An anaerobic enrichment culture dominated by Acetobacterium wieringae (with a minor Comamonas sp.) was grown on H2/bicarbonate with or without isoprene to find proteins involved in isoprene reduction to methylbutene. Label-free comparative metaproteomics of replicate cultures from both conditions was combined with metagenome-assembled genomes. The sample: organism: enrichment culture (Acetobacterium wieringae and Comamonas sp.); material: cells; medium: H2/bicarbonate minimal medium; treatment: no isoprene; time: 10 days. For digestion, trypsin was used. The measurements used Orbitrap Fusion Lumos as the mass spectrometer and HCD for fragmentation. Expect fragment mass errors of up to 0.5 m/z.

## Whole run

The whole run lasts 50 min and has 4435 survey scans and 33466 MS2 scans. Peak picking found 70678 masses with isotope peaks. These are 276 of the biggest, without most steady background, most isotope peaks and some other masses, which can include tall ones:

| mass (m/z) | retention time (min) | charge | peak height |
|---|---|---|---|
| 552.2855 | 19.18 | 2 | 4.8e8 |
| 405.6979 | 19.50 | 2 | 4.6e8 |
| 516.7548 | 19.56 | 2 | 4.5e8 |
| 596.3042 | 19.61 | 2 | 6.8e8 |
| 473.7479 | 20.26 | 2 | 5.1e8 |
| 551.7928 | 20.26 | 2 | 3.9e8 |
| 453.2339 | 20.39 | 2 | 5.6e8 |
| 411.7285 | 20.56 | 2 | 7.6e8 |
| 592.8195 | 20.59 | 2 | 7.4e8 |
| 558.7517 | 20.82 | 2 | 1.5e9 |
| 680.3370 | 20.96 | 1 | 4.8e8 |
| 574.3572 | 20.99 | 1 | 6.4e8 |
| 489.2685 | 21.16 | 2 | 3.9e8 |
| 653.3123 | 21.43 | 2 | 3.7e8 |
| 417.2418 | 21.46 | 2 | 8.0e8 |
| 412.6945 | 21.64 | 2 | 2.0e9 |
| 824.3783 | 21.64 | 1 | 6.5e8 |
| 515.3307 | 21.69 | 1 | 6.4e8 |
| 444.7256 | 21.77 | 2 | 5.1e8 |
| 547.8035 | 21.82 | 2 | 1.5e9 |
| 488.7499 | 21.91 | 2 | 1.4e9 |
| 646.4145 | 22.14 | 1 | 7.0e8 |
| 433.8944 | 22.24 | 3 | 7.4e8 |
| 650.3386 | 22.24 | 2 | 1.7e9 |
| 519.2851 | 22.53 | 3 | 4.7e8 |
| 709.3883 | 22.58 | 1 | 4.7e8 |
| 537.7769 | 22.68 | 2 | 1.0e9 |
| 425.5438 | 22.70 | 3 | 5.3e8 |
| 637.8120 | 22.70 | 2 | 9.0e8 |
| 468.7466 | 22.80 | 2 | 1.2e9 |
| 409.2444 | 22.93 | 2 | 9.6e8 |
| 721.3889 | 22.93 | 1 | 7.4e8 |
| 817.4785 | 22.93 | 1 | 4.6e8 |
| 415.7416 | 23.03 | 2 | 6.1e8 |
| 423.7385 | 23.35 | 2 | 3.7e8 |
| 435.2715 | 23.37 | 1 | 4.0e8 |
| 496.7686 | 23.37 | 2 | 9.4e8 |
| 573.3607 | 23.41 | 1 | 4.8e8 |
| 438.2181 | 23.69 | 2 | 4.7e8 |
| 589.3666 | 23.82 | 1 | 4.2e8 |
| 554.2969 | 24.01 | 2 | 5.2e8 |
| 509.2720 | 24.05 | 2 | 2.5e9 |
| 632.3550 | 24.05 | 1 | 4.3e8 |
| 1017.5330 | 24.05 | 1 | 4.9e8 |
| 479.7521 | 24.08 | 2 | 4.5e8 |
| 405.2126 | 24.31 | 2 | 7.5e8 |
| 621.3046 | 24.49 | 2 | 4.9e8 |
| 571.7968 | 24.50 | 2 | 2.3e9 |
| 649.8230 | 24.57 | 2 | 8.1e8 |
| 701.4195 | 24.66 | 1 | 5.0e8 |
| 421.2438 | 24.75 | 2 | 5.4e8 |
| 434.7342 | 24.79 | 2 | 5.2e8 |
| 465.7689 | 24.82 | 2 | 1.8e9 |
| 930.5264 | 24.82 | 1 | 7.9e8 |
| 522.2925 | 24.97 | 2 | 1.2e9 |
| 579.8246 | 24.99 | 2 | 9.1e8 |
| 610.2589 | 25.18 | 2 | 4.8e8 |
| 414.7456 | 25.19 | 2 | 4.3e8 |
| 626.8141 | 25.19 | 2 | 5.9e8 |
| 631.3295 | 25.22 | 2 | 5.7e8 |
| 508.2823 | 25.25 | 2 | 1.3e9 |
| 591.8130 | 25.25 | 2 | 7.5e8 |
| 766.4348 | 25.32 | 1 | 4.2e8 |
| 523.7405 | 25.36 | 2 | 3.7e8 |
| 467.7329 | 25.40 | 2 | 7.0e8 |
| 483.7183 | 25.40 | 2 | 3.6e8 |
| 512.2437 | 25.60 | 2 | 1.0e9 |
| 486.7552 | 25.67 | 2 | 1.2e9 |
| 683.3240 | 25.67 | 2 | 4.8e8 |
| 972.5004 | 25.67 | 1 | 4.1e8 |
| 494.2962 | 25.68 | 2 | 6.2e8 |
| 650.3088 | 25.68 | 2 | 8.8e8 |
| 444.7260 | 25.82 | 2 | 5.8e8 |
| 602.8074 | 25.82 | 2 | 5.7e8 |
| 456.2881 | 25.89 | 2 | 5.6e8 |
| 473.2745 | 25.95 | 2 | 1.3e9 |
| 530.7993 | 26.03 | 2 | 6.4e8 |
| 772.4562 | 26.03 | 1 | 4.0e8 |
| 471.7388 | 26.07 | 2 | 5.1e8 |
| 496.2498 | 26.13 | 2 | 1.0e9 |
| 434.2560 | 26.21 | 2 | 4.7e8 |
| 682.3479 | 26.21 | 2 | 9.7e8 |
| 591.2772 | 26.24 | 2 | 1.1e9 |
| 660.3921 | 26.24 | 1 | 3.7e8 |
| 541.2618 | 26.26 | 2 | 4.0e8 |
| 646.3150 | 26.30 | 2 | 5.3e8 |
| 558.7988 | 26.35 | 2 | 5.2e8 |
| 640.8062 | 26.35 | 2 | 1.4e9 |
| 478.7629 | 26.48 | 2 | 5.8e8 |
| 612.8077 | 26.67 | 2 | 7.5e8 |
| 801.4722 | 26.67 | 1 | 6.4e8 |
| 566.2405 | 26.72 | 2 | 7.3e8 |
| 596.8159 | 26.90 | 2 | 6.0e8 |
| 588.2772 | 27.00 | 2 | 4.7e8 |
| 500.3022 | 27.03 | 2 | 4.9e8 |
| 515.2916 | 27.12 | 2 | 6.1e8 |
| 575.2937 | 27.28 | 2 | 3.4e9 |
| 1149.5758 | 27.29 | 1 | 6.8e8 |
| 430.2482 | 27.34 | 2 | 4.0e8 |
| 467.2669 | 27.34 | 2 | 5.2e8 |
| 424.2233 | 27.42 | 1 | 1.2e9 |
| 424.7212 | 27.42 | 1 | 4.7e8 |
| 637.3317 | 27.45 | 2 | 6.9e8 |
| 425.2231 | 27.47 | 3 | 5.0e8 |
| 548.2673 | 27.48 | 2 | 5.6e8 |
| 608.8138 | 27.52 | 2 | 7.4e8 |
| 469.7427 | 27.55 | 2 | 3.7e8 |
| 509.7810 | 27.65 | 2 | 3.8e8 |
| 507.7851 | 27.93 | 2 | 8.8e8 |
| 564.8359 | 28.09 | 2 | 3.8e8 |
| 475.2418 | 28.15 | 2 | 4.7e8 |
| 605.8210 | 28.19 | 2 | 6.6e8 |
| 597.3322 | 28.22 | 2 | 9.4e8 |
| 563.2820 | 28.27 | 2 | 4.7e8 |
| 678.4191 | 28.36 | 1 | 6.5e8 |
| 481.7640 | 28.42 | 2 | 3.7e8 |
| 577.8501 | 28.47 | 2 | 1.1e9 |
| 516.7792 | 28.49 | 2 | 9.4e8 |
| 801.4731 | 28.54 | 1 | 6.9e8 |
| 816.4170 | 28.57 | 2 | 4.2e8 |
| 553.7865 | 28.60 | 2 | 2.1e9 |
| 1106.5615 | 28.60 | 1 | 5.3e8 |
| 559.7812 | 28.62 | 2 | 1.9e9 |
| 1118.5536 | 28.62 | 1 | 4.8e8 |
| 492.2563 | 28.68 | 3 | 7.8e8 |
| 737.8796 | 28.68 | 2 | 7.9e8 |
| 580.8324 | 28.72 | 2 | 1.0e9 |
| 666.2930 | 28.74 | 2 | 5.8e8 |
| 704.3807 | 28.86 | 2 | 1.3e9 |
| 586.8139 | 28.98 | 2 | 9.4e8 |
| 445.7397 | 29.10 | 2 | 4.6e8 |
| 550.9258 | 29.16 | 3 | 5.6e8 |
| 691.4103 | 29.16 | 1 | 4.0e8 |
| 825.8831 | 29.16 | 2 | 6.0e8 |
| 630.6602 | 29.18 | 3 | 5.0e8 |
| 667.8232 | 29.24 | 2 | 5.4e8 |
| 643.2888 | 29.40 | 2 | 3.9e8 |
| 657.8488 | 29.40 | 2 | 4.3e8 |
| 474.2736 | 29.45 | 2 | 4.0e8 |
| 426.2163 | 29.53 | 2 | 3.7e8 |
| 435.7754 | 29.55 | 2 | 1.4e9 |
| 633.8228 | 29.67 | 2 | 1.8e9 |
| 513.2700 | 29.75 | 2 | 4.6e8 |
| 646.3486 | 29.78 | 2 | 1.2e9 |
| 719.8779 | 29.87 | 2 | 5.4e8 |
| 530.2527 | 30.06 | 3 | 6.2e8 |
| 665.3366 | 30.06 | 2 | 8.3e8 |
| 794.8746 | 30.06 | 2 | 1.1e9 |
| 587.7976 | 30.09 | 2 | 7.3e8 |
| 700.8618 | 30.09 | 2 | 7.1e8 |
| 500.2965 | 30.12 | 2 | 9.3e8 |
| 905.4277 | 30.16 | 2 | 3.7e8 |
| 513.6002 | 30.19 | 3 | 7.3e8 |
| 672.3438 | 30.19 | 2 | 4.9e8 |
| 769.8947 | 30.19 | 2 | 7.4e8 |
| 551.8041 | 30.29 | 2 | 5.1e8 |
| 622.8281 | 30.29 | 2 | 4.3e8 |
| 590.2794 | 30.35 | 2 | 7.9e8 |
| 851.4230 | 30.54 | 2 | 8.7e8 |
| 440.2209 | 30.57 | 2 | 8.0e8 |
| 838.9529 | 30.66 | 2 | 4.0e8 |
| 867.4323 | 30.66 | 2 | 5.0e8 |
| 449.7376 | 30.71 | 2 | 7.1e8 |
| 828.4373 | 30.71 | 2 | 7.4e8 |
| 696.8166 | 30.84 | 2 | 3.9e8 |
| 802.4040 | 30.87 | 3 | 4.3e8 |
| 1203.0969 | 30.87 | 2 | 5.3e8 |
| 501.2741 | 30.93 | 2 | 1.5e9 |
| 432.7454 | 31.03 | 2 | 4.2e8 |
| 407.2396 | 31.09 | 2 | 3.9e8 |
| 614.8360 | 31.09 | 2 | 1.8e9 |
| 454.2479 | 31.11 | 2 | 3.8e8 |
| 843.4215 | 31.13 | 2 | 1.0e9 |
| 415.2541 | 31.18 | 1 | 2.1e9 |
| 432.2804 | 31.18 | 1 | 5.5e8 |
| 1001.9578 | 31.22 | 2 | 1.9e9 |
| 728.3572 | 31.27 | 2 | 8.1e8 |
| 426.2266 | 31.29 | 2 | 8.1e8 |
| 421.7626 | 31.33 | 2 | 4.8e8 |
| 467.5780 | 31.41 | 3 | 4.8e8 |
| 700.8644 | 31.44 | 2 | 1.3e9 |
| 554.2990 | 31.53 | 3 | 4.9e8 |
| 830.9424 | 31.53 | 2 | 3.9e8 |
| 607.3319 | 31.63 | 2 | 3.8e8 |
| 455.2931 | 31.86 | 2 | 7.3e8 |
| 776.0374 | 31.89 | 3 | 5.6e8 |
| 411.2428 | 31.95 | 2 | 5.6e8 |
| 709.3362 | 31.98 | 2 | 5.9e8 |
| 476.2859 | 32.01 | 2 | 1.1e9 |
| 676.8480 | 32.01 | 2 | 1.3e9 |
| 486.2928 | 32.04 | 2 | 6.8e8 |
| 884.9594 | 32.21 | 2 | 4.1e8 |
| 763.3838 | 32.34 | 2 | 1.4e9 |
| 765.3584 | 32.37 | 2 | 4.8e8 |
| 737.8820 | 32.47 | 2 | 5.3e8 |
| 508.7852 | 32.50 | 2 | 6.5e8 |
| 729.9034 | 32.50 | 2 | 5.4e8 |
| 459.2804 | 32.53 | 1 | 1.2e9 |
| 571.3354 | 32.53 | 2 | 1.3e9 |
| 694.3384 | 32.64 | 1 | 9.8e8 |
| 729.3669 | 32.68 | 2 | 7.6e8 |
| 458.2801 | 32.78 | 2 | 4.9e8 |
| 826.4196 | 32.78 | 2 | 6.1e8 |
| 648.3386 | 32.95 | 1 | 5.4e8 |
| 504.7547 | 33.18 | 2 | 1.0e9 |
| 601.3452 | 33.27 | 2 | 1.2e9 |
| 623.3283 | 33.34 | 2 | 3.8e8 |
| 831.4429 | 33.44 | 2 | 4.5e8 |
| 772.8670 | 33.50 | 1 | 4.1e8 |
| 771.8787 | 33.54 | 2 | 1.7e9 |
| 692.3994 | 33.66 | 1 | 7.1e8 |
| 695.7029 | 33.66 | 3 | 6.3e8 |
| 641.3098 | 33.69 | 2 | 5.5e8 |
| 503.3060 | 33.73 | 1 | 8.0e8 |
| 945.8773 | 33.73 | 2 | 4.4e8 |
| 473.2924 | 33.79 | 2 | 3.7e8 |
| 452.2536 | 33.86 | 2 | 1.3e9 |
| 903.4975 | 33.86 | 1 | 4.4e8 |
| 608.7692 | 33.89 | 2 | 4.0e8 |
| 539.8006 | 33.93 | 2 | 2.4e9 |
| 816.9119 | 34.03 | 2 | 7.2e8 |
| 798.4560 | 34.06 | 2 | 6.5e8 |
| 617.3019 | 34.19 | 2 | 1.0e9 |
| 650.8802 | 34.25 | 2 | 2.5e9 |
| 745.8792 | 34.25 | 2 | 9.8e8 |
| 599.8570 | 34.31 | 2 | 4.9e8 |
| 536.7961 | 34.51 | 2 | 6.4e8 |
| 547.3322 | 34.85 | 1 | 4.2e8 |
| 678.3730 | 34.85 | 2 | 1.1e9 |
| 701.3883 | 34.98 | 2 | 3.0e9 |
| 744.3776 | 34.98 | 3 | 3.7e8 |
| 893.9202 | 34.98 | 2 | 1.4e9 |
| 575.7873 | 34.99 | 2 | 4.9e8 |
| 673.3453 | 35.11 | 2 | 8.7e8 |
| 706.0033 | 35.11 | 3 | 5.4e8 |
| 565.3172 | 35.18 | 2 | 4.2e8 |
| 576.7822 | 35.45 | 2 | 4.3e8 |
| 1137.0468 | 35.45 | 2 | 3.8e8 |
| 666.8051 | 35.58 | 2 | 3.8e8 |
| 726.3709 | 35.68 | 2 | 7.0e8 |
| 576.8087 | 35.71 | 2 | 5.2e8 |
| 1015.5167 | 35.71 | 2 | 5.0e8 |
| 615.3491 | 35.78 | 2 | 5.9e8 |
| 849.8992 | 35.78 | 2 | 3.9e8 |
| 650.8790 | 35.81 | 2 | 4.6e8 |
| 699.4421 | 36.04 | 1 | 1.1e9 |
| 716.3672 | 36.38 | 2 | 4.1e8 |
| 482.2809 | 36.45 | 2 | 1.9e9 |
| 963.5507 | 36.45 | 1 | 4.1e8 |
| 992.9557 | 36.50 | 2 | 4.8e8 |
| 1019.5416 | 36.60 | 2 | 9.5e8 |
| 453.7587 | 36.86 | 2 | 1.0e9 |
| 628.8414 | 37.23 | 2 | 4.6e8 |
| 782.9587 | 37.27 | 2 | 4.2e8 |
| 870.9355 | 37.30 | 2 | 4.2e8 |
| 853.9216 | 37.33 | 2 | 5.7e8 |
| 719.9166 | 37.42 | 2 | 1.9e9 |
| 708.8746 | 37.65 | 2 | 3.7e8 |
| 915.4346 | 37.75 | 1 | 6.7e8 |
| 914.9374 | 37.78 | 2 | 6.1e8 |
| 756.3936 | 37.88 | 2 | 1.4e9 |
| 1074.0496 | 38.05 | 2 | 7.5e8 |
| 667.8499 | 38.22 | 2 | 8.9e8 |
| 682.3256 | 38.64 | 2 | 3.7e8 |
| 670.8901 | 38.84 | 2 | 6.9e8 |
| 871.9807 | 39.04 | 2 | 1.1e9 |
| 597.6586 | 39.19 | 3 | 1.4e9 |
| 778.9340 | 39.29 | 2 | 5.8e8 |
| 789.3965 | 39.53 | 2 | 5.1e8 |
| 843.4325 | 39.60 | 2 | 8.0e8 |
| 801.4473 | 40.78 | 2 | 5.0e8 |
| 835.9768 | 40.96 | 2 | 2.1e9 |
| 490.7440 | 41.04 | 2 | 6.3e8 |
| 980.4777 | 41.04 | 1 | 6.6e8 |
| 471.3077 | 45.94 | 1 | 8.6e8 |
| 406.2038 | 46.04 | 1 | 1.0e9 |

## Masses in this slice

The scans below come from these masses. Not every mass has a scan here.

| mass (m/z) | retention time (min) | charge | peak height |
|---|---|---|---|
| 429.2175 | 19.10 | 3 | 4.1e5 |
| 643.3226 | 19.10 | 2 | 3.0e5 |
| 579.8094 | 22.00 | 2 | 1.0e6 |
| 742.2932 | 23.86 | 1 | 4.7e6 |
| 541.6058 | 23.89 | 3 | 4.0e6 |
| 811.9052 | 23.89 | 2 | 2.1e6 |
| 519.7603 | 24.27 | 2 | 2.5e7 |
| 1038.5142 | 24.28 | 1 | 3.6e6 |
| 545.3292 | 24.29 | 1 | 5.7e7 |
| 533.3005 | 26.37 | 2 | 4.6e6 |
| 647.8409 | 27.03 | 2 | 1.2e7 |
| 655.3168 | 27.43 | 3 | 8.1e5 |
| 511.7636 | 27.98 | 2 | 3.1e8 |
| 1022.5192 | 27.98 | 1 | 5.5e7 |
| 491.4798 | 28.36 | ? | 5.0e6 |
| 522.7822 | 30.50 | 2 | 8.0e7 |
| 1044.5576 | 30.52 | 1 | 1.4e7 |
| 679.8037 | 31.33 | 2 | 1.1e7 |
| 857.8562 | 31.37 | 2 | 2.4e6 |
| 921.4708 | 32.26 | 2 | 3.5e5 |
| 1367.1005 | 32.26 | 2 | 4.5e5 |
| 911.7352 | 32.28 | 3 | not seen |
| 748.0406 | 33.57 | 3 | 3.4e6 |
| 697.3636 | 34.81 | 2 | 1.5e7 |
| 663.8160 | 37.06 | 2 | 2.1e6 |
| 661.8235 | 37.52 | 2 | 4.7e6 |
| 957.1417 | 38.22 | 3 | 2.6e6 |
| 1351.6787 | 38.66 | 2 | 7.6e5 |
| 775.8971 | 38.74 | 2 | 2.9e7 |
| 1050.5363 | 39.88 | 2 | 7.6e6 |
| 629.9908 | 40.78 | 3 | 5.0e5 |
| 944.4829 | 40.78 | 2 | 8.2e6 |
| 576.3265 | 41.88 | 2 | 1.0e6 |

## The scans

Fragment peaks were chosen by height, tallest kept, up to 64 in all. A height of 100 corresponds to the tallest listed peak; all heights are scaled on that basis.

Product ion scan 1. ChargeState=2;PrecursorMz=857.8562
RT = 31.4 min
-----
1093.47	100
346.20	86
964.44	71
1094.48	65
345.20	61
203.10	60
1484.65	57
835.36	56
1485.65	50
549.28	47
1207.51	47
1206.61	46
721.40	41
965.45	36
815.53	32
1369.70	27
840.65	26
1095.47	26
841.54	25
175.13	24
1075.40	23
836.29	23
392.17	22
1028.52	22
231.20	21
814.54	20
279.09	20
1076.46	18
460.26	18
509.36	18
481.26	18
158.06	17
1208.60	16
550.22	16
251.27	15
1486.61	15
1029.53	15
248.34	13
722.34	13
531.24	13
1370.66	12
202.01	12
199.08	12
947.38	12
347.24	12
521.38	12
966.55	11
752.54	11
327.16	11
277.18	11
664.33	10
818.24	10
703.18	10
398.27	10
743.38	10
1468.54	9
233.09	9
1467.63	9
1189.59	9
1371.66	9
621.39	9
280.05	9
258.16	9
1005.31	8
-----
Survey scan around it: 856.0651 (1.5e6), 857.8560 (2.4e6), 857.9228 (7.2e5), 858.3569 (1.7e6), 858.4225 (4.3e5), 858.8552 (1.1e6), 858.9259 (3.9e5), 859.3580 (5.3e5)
Peptide candidates: {"MVDYLEENGDQMDR": "confident"}
Assignments:
158.06: y1-NH3
175.13: y1
203.10: a2
231.20: b2
346.20: b3
481.26: a4
509.36: b4
531.24: y4-H2O
549.28: y4
550.22: y4 M+1
664.33: y5
721.40: y6
722.34: y6 M+1
835.36: y7
836.29: y7 M+1
947.38: y8-NH3
964.44: y8
965.45: y8 M+1
1093.47: y9
1094.48: y9 M+1
1206.61: y10
1369.70: y11
1370.66: y11 M+1
1467.63: y12-NH3
1468.54: y12-NH3 M+1
1484.65: y12
1485.65: y12 M+1

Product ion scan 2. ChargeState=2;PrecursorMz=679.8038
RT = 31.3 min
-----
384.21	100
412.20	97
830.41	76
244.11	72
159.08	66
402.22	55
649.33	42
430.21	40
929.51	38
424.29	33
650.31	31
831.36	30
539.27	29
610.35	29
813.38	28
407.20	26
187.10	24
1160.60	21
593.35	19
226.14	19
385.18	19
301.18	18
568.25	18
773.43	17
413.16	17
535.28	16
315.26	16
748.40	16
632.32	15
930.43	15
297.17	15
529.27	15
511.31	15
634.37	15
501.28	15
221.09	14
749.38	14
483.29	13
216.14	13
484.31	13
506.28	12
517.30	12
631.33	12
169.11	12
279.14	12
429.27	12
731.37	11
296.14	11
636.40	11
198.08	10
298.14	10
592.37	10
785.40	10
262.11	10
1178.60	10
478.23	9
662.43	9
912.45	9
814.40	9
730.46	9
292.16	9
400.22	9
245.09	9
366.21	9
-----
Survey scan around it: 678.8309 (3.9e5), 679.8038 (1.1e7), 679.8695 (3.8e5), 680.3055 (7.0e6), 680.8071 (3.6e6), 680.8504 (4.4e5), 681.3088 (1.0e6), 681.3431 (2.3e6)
Peptide candidates: {"EGGWVGYADKNY": "confident"}
Assignments:
169.11: b2-H2O
187.10: b2
216.14: a3
226.14: b3-H2O
244.11: b3
279.14: y2-NH3
296.14: y2
402.22: a4
407.20: y3-NH3
412.20: b4-H2O
413.16: b4-H2O M+1
424.29: y3
430.21: b4
501.28: a5
511.31: b5-H2O
529.27: b5
539.27: y4
568.25: b6-H2O
610.35: y5
731.37: b7-H2O
773.43: y6
813.38: y7-NH3
814.40: y7-NH3 M+1
830.41: y7
831.36: y7 M+1
912.45: y8-NH3
929.51: y8
930.43: y8 M+1
1160.60: b11-NH3

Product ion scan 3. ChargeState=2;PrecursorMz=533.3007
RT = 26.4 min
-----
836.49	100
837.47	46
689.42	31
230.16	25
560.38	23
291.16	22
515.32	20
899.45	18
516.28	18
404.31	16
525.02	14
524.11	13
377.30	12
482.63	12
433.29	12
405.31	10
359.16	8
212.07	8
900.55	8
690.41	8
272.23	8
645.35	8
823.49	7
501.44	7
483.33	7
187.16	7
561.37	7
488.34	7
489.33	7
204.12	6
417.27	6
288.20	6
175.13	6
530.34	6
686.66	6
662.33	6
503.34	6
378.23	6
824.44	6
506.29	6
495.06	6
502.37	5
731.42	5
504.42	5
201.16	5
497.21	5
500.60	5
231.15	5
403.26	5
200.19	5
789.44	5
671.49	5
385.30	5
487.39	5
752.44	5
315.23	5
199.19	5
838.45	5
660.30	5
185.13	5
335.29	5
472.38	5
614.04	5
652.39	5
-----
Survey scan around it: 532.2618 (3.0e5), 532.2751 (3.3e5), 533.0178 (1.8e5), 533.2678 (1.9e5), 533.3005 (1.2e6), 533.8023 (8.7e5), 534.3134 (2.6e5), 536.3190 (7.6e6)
Peptide candidates: {"TKFEGVISGK": "confident"}
Assignments:
187.16: y2-NH3
204.12: y2
230.16: b2
291.16: y3
359.16: b3-H2O
377.30: b3
404.31: y4
488.34: b4-H2O
503.34: y5
506.29: b4
524.11: precursor-H2O++
560.38: y6
561.37: y6 M+1
645.35: b6-NH3
662.33: b6
671.49: y7-H2O
689.42: y7
690.41: y7 M+1
836.49: y8
837.47: y8 M+1

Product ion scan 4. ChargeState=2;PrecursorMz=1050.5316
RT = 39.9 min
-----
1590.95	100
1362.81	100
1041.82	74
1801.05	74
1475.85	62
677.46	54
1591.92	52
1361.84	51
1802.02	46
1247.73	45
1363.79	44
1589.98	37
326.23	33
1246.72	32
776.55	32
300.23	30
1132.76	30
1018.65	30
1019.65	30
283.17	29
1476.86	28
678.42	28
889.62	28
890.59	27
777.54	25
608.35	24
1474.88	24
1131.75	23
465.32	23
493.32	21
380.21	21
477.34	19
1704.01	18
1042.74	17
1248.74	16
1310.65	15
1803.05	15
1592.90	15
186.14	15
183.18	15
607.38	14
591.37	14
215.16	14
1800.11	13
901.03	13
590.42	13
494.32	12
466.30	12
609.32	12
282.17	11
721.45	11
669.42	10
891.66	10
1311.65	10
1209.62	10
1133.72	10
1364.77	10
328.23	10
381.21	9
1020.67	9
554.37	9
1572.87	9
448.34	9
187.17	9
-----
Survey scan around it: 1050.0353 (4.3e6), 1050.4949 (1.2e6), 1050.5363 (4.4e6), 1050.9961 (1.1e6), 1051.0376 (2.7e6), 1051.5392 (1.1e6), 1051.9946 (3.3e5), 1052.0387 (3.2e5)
Peptide candidates: unassigned

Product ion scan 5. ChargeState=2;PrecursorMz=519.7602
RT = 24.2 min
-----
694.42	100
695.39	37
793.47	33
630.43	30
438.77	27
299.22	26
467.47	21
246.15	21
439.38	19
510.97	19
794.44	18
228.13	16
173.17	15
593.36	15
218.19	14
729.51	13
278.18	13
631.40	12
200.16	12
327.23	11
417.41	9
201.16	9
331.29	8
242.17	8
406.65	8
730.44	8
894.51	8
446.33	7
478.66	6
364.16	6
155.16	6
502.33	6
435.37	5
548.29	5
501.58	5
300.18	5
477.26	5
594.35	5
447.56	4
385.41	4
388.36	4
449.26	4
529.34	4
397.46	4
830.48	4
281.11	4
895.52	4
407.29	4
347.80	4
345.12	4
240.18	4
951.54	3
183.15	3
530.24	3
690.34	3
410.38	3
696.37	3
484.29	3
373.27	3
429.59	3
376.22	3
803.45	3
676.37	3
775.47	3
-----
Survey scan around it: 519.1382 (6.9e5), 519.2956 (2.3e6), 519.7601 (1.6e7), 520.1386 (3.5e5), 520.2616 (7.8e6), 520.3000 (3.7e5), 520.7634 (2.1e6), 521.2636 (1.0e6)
Peptide candidates: {"SGTVTM[Oxidation]DIAK": "confident"}
Assignments:
200.16: y2-H2O
218.19: y2 or a3
228.13: b3-H2O
246.15: b3
327.23: b4-H2O
331.29: y3
345.12: b4
347.80: y6++
438.77: y8-H2O++
467.47: y9-H2O++
510.97: precursor-H2O++
593.36: y5 or b6
676.37: y6-H2O
690.34: b7-H2O
694.42: y6
695.39: y6 M+1
775.47: y7-H2O
793.47: y7
794.44: y7 M+1
803.45: b8-H2O
894.51: y8
895.52: y8 M+1
951.54: y9

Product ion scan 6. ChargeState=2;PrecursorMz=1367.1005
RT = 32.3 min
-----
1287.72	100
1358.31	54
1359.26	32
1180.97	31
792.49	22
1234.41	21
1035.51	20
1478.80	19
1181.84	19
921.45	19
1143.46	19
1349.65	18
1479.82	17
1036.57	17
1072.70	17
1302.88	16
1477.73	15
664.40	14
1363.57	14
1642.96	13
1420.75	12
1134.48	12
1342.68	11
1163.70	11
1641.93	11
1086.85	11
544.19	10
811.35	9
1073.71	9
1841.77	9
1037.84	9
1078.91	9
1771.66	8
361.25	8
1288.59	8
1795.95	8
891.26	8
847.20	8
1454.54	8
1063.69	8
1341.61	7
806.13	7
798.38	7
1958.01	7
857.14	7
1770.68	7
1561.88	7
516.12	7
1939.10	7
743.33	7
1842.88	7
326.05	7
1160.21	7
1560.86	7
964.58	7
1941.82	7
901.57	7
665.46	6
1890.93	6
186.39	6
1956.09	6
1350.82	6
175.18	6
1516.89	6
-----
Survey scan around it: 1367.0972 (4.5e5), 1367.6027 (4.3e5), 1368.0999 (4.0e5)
Peptide candidates: {"EFGDLSENAEYDEAKNEQGFVEGR": "confident"}
Assignments:
175.18: y1
361.25: y3
544.19: b5-H2O
664.40: y6
665.46: y6 M+1
792.49: y7
921.45: y8
1035.51: y9
1086.85: y19++
1143.46: y20++
1163.70: y10
1234.41: y11
1302.88: y23++
1342.68: a12
1358.31: precursor-H2O++
1363.57: y12
1478.80: y13
1479.82: y13 M+1
1641.93: y14
1642.96: y14 M+1
1770.68: y15
1771.66: y15 M+1
1795.95: b16-NH3
1841.77: y16
1842.88: y16 M+1
1939.10: y17-NH3
1941.82: b17
1956.09: y17

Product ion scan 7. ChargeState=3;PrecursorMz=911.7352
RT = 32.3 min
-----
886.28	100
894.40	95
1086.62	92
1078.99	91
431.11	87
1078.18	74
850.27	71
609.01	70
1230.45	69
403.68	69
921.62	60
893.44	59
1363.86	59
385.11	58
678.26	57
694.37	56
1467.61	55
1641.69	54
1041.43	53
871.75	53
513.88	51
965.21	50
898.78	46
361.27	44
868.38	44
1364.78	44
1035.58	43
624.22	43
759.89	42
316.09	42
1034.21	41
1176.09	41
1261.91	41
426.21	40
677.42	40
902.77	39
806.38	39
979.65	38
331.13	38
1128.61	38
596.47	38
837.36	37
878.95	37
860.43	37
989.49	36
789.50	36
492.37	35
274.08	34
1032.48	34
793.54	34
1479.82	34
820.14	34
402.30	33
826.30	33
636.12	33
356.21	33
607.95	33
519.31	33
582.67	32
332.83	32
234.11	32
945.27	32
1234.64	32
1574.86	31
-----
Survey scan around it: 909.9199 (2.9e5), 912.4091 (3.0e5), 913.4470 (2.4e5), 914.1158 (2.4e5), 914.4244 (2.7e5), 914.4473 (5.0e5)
Same neutral mass as scan 6, at another charge and at about the same time. The peaks in common include that scan's y3, y9, y11, y12, y14 and y19++.
Peptide candidates: {"EFGDLSENAEYDEAKNEQGFVEGR": "fairly confident"}
Assignments:
361.27: y3
820.14: y22+++
850.27: b15++
886.28: y15++
921.62: y8 or y16++
1035.58: y9
1086.62: y19++
1234.64: y11
1363.86: y12
1364.78: y12 M+1
1641.69: y14

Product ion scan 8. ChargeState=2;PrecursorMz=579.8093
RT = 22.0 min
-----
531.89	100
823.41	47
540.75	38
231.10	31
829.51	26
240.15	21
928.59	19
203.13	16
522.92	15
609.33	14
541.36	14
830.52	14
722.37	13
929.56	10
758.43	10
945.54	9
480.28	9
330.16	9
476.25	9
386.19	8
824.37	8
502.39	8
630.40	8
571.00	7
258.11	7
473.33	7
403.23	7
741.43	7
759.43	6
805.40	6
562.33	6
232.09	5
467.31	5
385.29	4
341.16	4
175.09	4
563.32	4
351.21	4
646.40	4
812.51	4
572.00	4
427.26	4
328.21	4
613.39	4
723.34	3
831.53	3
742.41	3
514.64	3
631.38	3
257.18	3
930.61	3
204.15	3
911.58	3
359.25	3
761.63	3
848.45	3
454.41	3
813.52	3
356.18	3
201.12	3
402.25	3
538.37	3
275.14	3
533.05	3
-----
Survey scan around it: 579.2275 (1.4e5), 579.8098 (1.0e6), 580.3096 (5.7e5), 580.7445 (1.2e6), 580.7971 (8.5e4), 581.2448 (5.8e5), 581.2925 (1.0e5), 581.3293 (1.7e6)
Peptide candidates: {"TEVAQQVQQK": "confident"}
Assignments:
203.13: a2
231.10: b2
257.18: y2-H2O
275.14: y2
330.16: b3
385.29: y3-H2O
386.19: y3-NH3
403.23: y3
502.39: y4
613.39: y5-NH3
630.40: y5
631.38: y5 M+1
741.43: y6-NH3
742.41: y6-NH3 M+1
758.43: y6
812.51: y7-NH3
829.51: y7
830.52: y7 M+1
911.58: y8-NH3
928.59: y8
929.56: y8 M+1

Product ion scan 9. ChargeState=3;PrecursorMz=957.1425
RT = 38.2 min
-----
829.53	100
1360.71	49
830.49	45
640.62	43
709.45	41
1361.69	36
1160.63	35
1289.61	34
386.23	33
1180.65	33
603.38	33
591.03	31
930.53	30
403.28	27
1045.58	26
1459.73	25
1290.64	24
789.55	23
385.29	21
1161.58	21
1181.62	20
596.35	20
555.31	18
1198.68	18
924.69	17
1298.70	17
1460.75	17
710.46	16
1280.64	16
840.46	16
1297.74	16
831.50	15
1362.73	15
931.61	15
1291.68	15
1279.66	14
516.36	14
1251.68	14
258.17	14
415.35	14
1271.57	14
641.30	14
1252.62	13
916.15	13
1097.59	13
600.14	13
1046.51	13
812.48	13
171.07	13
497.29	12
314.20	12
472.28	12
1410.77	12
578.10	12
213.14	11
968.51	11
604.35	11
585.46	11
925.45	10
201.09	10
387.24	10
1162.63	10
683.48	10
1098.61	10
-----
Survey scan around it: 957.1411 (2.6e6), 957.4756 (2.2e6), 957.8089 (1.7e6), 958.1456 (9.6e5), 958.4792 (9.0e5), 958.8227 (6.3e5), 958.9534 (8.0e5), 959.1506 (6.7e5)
Peptide candidates: {"VADGGPVIMQETVIVAEDDTPESIQQK": "confident"}
Assignments:
171.07: b2
258.17: a3 or y2-NH3
385.29: y3-H2O
386.23: y3-NH3
387.24: y3-NH3 M+1
403.28: y3
415.35: y7++
497.29: b6
516.36: y4
585.46: y5-H2O
596.35: b7
603.38: y5
604.35: y5 M+1
640.62: b13-H2O++
709.45: b8
710.46: b8 M+1
812.48: y7-NH3 or a9
829.53: y7
830.49: y7 M+1
840.46: b9
930.53: y8
931.61: y8 M+1
968.51: b10
1045.58: y9
1046.51: y9 M+1
1097.59: b11
1098.61: b11 M+1
1160.63: y10
1161.58: y10 M+1
1180.65: b12-H2O
1198.68: b12
1271.57: y11-H2O
1279.66: b13-H2O
1280.64: b13-NH3
1289.61: y11
1290.64: y11 M+1
1297.74: b13
1360.71: y12
1361.69: y12 M+1
1410.77: b14
1459.73: y13
1460.75: y13 M+1

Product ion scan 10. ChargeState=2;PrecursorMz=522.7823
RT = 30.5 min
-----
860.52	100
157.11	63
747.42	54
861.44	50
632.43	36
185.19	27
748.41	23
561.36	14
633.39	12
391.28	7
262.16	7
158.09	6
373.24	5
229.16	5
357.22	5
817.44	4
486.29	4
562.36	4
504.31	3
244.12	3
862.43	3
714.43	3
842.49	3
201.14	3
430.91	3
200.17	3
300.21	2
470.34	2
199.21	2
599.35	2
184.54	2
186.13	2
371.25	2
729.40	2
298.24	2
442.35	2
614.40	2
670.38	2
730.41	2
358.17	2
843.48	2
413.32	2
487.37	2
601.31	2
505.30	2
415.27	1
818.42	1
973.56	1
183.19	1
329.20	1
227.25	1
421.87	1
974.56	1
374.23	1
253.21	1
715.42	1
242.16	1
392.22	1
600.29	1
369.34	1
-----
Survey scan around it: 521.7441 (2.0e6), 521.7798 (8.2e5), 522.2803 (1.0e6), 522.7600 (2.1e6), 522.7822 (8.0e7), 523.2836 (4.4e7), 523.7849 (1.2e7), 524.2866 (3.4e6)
Peptide candidates: {"AILDAGLEDK": "confident"}
Assignments:
157.11: a2
185.19: b2
244.12: y2-H2O
262.16: y2
298.24: b3
373.24: y3-H2O
391.28: y3
392.22: y3 M+1
430.91: y8++
486.29: y4-H2O
504.31: y4
505.30: y4 M+1
561.36: y5
562.36: y5 M+1
632.43: y6
633.39: y6 M+1
729.40: y7-H2O
747.42: y7
748.41: y7 M+1
842.49: y8-H2O
860.52: y8
861.44: y8 M+1

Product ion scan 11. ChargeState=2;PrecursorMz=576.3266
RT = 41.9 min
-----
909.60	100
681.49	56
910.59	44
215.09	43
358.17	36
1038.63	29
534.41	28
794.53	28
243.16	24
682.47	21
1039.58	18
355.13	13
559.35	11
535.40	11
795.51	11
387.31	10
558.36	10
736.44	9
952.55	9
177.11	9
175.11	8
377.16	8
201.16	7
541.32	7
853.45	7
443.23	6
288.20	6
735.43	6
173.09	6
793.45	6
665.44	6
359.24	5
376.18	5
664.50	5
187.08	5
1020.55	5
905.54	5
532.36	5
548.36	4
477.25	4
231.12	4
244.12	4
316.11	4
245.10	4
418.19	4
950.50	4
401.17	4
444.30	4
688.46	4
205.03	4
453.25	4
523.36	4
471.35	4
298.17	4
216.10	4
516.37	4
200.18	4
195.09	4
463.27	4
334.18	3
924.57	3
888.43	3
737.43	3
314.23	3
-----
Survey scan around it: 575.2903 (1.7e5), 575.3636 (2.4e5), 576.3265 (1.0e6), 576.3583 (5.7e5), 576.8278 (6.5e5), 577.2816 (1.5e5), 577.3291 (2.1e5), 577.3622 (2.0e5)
Peptide candidates: {"LEDLFFVIR": "confident"}
Assignments:
175.11: y1
215.09: a2
243.16: b2
288.20: y2
358.17: b3
359.24: b3 M+1
387.31: y3
453.25: b4-H2O
471.35: b4
516.37: y4-H2O
534.41: y4
535.40: y4 M+1
664.50: y5-NH3
681.49: y5
682.47: y5 M+1
794.53: y6
795.51: y6 M+1
909.60: y7
910.59: y7 M+1
1020.55: y8-H2O
1038.63: y8
1039.58: y8 M+1

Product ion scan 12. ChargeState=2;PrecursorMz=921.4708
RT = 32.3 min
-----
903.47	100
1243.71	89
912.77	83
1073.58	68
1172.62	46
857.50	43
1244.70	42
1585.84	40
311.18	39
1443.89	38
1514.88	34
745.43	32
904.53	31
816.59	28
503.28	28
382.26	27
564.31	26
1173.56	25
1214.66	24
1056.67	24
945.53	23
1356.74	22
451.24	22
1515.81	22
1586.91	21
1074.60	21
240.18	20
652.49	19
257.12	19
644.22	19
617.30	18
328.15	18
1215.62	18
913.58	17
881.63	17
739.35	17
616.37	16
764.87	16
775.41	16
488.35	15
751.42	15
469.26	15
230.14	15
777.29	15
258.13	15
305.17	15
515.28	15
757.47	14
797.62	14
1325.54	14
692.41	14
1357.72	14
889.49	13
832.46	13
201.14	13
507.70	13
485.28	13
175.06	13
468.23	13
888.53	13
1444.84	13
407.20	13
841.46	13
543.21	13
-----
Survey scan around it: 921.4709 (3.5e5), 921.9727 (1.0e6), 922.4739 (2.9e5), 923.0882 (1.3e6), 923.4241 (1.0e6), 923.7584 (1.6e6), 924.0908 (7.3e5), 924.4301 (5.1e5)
Peptide candidates: {"QQAASIAVQEAELAQER": "confident"}
Assignments:
175.06: y1
240.18: b2-NH3
257.12: b2
311.18: b3-NH3
328.15: b3
382.26: b4-NH3
468.23: b5-H2O
469.26: b5-NH3
485.28: y4-H2O
503.28: y4
616.37: y5
652.49: b7-H2O
745.43: y6
751.42: b8-H2O
816.59: y7
857.50: y16++
912.77: precursor-H2O++
945.53: y8
1073.58: y9
1074.60: y9 M+1
1172.62: y10
1173.56: y10 M+1
1243.71: y11
1244.70: y11 M+1
1356.74: y12
1357.72: y12 M+1
1443.89: y13
1444.84: y13 M+1
1514.88: y14
1515.81: y14 M+1
1585.84: y15
1586.91: y15 M+1

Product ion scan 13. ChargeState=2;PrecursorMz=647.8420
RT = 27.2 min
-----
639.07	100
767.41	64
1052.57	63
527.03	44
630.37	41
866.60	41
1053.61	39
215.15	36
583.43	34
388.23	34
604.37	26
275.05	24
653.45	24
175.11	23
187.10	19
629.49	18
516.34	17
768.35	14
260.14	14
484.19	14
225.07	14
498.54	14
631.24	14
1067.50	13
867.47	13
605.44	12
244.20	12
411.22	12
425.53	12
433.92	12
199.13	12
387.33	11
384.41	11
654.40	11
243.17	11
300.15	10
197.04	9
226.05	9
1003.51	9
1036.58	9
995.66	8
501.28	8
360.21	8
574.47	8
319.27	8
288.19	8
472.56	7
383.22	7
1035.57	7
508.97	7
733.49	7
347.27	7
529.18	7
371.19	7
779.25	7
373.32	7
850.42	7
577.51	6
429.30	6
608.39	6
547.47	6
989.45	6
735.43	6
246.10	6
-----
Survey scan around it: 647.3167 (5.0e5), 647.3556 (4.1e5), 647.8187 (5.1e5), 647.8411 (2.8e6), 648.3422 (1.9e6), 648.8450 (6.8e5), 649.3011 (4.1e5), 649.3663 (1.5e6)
Peptide candidates: {"ELGEVNHEVLR": "confident"}
Assignments:
175.11: y1
215.15: a2
225.07: b2-H2O
243.17: b2
288.19: y2
300.15: b3
384.41: y6++
387.33: y3
411.22: b4-H2O
429.30: b4
433.92: y7++
498.54: y8++
516.34: y4
527.03: y9++
574.47: y10-H2O++
583.43: y10++
639.07: precursor-H2O++
653.45: y5
654.40: y5 M+1
767.41: y6
768.35: y6 M+1
779.25: b7
866.60: y7
867.47: y7 M+1
989.45: b9-H2O
995.66: y8
1035.57: y9-NH3
1052.57: y9
1053.61: y9 M+1

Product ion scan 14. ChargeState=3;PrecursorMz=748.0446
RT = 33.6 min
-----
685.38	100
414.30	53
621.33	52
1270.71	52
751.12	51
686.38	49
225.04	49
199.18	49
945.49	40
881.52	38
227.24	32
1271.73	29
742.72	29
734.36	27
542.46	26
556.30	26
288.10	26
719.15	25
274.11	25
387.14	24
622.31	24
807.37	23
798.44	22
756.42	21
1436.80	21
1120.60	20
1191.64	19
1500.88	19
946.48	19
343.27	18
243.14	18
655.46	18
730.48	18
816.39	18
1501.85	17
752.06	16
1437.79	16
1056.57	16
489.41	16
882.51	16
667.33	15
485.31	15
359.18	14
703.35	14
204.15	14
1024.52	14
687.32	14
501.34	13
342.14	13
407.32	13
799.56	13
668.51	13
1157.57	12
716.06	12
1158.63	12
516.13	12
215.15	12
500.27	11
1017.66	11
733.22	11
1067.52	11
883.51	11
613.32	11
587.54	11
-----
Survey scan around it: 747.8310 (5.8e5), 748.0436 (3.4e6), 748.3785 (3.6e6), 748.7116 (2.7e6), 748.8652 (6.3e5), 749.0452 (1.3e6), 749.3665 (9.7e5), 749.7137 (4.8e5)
Peptide candidates: {"ILSGEIEPSTGNVFIPEHM[Oxidation]R": "fairly confident"}
Assignments:
199.18: a2
227.24: b2
343.27: a4 or y5++
500.27: b5
613.32: b6
667.33: y5-H2O
685.38: y5
686.38: y5 M+1
751.12: y13++
798.44: y6
799.56: y6 M+1
945.49: y7
946.48: y7 M+1
1158.63: y9
1500.88: y13
1501.85: y13 M+1

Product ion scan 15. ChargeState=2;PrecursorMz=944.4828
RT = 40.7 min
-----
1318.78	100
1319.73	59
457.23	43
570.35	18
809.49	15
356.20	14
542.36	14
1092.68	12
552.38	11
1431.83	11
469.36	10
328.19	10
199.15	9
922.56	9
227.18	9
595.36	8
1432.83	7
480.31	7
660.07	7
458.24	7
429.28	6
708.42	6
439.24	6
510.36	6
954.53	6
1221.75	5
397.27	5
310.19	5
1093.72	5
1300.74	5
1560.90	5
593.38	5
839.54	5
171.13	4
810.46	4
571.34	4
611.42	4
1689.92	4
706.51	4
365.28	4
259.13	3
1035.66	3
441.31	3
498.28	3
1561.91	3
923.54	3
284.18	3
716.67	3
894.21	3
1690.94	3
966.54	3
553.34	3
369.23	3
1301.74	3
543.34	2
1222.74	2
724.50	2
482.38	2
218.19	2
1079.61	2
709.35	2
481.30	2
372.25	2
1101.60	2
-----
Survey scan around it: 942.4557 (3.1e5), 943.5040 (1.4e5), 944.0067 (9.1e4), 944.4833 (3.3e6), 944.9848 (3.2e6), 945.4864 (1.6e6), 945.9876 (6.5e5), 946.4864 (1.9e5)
Peptide candidates: {"TPEELPEGLITIDDFAK": "confident"}
Assignments:
171.13: a2
199.15: b2
218.19: y2
310.19: b3-H2O
328.19: b3
365.28: y3
429.28: a4
439.24: b4-H2O
457.23: b4
458.24: b4 M+1
480.31: y4
481.30: y4 M+1
542.36: a5
552.38: b5-H2O
570.35: b5
571.34: b5 M+1
595.36: y5
611.42: y11++
660.07: y12++
708.42: y6
709.35: y6 M+1
716.67: y13++
809.49: y7
810.46: y7 M+1
894.21: y16++
922.56: y8
923.54: y8 M+1
966.54: b9
1035.66: y9
1079.61: b10
1092.68: y10
1093.72: y10 M+1
1221.75: y11
1222.74: y11 M+1
1300.74: y12-H2O
1318.78: y12
1319.73: y12 M+1
1431.83: y13
1432.83: y13 M+1
1560.90: y14
1561.91: y14 M+1
1689.92: y15
1690.94: y15 M+1

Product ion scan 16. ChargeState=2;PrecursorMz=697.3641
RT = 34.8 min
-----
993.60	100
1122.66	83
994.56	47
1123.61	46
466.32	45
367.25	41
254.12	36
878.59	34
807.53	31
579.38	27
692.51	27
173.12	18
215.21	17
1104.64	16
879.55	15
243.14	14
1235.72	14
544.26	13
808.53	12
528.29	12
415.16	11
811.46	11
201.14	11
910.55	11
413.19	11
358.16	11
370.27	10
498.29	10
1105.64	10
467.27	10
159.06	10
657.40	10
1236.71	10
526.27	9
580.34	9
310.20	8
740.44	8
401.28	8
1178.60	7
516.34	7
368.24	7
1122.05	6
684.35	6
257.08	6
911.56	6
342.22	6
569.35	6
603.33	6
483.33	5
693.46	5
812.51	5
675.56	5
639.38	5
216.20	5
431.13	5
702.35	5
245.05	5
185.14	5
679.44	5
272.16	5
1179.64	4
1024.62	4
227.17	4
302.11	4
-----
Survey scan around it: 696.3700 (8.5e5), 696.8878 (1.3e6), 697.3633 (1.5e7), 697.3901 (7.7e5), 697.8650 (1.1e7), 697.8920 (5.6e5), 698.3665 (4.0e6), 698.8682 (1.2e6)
Peptide candidates: {"ASLEDADIIVGYK": "confident"}
Assignments:
159.06: b2
254.12: b3-H2O
272.16: b3
310.20: y2
367.25: y3
368.24: y3 M+1
401.28: b4
466.32: y4
467.27: y4 M+1
498.29: b5-H2O
516.34: b5
569.35: b6-H2O
579.38: y5
580.34: y5 M+1
675.56: y6-NH3
684.35: b7-H2O
692.51: y6
693.46: y6 M+1
702.35: b7
807.53: y7
808.53: y7 M+1
878.59: y8
879.55: y8 M+1
910.55: b9-H2O
911.56: b9-H2O M+1
993.60: y9
994.56: y9 M+1
1104.64: y10-H2O
1122.66: y10
1123.61: y10 M+1
1235.72: y11
1236.71: y11 M+1

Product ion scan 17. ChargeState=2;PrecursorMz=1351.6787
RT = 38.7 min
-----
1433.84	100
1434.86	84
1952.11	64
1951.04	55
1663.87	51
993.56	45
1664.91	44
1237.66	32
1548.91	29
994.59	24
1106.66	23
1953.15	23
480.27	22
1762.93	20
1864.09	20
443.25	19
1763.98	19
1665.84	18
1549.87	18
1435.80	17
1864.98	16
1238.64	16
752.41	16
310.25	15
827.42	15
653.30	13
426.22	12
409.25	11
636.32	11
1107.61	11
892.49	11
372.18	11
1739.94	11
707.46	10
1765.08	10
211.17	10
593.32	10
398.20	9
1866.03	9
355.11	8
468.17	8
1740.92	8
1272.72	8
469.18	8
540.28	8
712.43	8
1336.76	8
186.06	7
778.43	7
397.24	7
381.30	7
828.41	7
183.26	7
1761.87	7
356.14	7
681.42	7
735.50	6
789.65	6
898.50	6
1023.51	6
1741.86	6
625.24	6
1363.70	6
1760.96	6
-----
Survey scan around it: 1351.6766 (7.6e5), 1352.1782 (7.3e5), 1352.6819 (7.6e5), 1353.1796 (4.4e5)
Peptide candidates: {"ANADAPIVSTVDDPVMITNANLAYAR": "confident"}
Assignments:
186.06: b2
355.11: b4-NH3
372.18: b4
409.25: y3
426.22: b5-NH3
443.25: b5
480.27: y4
540.28: b6
593.32: y5
625.24: a7
636.32: b7-NH3
653.30: b7
707.46: y6
735.50: b8-NH3
752.41: b8
778.43: y7
892.49: y8
993.56: y9
994.59: y9 M+1
1106.66: y10
1107.61: y10 M+1
1237.66: y11
1238.64: y11 M+1
1336.76: y12
1433.84: y13
1434.86: y13 M+1
1548.91: y14
1549.87: y14 M+1
1663.87: y15
1664.91: y15 M+1
1762.93: y16
1763.98: y16 M+1
1864.09: y17
1864.98: y17 M+1
1951.04: y18
1952.11: y18 M+1

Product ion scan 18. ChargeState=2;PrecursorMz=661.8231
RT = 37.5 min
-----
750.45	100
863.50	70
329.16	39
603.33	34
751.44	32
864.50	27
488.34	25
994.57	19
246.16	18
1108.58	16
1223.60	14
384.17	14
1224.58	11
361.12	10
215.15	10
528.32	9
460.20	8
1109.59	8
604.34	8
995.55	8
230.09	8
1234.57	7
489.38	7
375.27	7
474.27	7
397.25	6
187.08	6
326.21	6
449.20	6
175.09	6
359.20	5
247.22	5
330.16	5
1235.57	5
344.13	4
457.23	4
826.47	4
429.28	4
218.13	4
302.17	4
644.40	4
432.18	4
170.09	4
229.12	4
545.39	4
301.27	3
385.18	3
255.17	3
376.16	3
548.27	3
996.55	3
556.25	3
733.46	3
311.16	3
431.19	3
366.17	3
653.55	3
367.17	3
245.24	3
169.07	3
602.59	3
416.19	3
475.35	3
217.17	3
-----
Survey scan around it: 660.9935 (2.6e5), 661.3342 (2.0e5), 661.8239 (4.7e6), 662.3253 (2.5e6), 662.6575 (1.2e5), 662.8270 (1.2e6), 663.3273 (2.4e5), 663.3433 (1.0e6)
Peptide candidates: {"VDNMLFDIEAR": "confident"}
Assignments:
175.09: y1
187.08: a2
215.15: b2
229.12: y2-NH3
246.16: y2
301.27: a3
302.17: y5++
311.16: b3-H2O
329.16: b3
375.27: y3
432.18: a4
460.20: b4
488.34: y4
489.38: y4 M+1
556.25: b5-NH3
603.33: y5
604.34: y5 M+1
733.46: y6-NH3
750.45: y6
751.44: y6 M+1
863.50: y7
864.50: y7 M+1
994.57: y8
995.55: y8 M+1
1108.58: y9
1109.59: y9 M+1
1223.60: y10
1224.58: y10 M+1

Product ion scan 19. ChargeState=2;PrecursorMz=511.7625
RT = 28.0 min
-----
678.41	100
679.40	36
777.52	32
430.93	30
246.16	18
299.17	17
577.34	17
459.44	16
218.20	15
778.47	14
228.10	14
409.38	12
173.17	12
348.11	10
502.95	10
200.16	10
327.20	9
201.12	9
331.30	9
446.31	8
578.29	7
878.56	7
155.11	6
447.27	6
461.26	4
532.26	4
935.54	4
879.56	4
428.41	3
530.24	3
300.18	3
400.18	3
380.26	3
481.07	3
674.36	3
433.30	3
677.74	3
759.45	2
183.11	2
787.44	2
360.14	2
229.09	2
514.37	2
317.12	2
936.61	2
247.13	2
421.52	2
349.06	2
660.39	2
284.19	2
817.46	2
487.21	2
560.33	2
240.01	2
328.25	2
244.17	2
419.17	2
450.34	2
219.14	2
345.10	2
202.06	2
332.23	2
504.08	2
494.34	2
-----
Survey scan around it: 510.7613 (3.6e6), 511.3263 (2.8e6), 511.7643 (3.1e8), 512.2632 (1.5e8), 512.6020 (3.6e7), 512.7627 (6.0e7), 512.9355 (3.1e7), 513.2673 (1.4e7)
Against scan 5, the neutral mass is about 16.00 Da lighter. The peaks in common include that scan's b3 and y3. Shifted by that mass: scan 5's y6 to 678.41, y7 to 777.52, y8 to 878.56, y9 to 935.54.
Peptide candidates: {"SGTVTMDIAK": "confident"}
Assignments:
200.16: y2-H2O
218.20: y2 or a3
228.10: b3-H2O
246.16: b3
327.20: b4-H2O
331.30: y3
430.93: y8-H2O++
459.44: y9-H2O++
502.95: precursor-H2O++
577.34: y5 or b6
674.36: b7-H2O
678.41: y6
679.40: y6 M+1
759.45: y7-H2O
777.52: y7
778.47: y7 M+1
787.44: b8-H2O
878.56: y8
879.56: y8 M+1
935.54: y9
936.61: y9 M+1

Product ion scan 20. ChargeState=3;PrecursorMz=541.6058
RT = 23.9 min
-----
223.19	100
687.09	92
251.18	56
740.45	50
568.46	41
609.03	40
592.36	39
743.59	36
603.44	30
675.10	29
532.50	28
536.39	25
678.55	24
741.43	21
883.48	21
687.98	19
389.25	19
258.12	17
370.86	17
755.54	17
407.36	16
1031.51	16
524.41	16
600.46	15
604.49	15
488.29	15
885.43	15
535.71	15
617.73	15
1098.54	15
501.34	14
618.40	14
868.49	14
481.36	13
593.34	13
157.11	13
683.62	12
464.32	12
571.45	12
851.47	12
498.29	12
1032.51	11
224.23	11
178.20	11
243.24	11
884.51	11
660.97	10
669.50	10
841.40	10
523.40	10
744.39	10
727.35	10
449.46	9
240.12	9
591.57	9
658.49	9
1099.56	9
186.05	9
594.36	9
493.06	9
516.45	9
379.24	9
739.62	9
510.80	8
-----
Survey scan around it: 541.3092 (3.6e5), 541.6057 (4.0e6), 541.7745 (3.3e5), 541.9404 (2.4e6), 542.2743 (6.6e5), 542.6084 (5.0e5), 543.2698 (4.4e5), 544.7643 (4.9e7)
Peptide candidates: {"HIGVGQYQHDVNQK": "confident"}
Assignments:
223.19: a2
251.18: b2
370.86: y6++
379.24: a4 or b10+++
389.25: y3
407.36: b4
464.32: b5
488.29: y4
510.80: b9++
516.45: y8++
535.71: precursor-H2O+++
568.46: b10++
592.36: b6
593.34: b6 M+1
603.44: y5
604.49: y5 M+1
609.03: y10++
658.49: y11++
675.10: b12++
687.09: y12++
740.45: y6
741.43: y6 M+1
743.59: y13++
755.54: b7
851.47: y7-NH3
868.49: y7
883.48: b8
884.51: b8 M+1
1031.51: y8
1032.51: y8 M+1

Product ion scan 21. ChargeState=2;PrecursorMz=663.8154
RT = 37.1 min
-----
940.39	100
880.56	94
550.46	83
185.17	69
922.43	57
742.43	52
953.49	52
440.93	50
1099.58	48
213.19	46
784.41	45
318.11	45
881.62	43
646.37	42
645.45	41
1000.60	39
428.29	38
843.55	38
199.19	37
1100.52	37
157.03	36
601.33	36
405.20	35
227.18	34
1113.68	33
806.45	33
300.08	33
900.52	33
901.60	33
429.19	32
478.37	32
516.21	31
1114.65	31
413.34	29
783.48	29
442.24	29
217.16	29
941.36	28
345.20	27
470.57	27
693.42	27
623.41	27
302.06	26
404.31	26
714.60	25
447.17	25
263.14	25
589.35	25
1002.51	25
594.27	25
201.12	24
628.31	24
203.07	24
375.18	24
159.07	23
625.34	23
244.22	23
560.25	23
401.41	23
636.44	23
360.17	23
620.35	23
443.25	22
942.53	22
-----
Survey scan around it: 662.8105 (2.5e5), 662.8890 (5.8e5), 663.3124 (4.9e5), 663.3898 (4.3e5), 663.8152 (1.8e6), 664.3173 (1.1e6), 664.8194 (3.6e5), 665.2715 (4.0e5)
Peptide candidates: none found

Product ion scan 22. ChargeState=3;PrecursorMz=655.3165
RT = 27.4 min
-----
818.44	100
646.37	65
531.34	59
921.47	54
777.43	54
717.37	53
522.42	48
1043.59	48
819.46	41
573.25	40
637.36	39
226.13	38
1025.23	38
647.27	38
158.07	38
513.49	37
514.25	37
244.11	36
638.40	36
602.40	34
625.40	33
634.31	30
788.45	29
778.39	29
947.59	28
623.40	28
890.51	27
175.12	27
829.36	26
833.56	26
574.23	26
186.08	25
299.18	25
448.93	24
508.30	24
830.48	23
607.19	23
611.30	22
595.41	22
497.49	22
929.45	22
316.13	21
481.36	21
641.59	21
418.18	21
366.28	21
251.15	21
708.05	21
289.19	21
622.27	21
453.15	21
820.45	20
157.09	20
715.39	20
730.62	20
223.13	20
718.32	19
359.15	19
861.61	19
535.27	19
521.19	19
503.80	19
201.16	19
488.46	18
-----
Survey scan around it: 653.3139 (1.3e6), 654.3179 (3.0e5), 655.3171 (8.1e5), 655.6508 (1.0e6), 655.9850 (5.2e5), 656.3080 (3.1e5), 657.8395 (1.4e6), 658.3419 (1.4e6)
Peptide candidates: {"NAIDKSEYPQTADLENR": "confident"}
Assignments:
158.07: a2
175.12: y1
186.08: b2
289.19: y2
299.18: b3
418.18: y3
522.42: y9++
531.34: y4
646.37: y5
717.37: y6
718.32: y6 M+1
818.44: y7
819.46: y7 M+1
833.56: y14++
921.47: b8
929.45: y8-NH3
1043.59: y9

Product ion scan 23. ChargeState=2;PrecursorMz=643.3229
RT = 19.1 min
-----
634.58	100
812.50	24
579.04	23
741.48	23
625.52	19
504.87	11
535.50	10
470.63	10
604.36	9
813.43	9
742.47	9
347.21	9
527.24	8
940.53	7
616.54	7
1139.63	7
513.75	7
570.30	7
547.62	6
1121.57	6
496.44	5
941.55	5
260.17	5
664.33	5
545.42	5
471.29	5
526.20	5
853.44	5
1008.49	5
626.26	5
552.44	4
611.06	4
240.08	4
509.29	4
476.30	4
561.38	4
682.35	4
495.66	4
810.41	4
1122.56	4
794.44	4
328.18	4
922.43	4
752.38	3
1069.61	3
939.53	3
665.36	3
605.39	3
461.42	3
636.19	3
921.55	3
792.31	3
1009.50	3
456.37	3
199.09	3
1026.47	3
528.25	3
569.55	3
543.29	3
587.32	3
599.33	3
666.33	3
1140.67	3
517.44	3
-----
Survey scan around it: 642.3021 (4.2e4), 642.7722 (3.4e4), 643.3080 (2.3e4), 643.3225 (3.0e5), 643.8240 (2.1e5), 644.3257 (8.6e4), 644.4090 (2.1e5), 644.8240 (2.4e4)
Peptide candidates: {"ESEKAHQESLK": "confident"}
Assignments:
199.09: b2-H2O
260.17: y2
328.18: b3-H2O
347.21: y3
456.37: b4-H2O
470.63: y8++ or b8++
476.30: y4
504.87: b9-H2O++
527.24: b5-H2O
535.50: y9++
545.42: b5
579.04: y10++
587.32: y5-NH3
604.36: y5
605.39: y5 M+1
634.58: precursor-H2O++
664.33: b6-H2O
682.35: b6
741.48: y6
742.47: y6 M+1
792.31: b7-H2O
794.44: y7-H2O
810.41: b7
812.50: y7
813.43: y7 M+1
921.55: b8-H2O
922.43: b8-NH3
939.53: b8
940.53: y8
941.55: y8 M+1
1008.49: b9-H2O
1026.47: b9
1069.61: y9
1121.57: b10-H2O

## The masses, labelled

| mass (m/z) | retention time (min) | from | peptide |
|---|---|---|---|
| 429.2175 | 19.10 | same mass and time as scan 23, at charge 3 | ESEKAHQESLK |
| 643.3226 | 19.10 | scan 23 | ESEKAHQESLK |
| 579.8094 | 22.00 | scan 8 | TEVAQQVQQK |
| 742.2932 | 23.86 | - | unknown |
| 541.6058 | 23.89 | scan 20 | HIGVGQYQHDVNQK |
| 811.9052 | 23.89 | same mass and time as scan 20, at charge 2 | HIGVGQYQHDVNQK |
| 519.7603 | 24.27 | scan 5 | SGTVTM[Oxidation]DIAK |
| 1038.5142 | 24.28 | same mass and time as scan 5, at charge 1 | SGTVTM[Oxidation]DIAK |
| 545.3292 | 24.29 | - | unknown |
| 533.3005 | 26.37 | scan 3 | TKFEGVISGK |
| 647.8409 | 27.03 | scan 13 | ELGEVNHEVLR |
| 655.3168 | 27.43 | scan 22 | NAIDKSEYPQTADLENR |
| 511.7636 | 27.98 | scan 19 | SGTVTMDIAK |
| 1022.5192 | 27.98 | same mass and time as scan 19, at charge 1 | SGTVTMDIAK |
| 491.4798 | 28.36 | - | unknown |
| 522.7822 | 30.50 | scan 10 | AILDAGLEDK |
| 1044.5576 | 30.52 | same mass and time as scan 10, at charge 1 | AILDAGLEDK |
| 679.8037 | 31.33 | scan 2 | EGGWVGYADKNY |
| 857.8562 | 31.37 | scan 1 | MVDYLEENGDQMDR |
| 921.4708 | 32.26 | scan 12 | QQAASIAVQEAELAQER |
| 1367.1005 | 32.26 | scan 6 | EFGDLSENAEYDEAKNEQGFVEGR |
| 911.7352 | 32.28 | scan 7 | EFGDLSENAEYDEAKNEQGFVEGR |
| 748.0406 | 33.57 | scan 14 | ILSGEIEPSTGNVFIPEHM[Oxidation]R |
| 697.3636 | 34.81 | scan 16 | ASLEDADIIVGYK |
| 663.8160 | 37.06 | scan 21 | unknown |
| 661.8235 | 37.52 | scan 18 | VDNMLFDIEAR |
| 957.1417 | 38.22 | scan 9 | VADGGPVIMQETVIVAEDDTPESIQQK |
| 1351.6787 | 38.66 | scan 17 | ANADAPIVSTVDDPVMITNANLAYAR |
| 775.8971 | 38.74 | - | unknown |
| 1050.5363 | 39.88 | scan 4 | unknown |
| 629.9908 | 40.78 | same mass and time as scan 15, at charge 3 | TPEELPEGLITIDDFAK |
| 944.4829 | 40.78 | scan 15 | TPEELPEGLITIDDFAK |
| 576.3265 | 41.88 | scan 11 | LEDLFFVIR |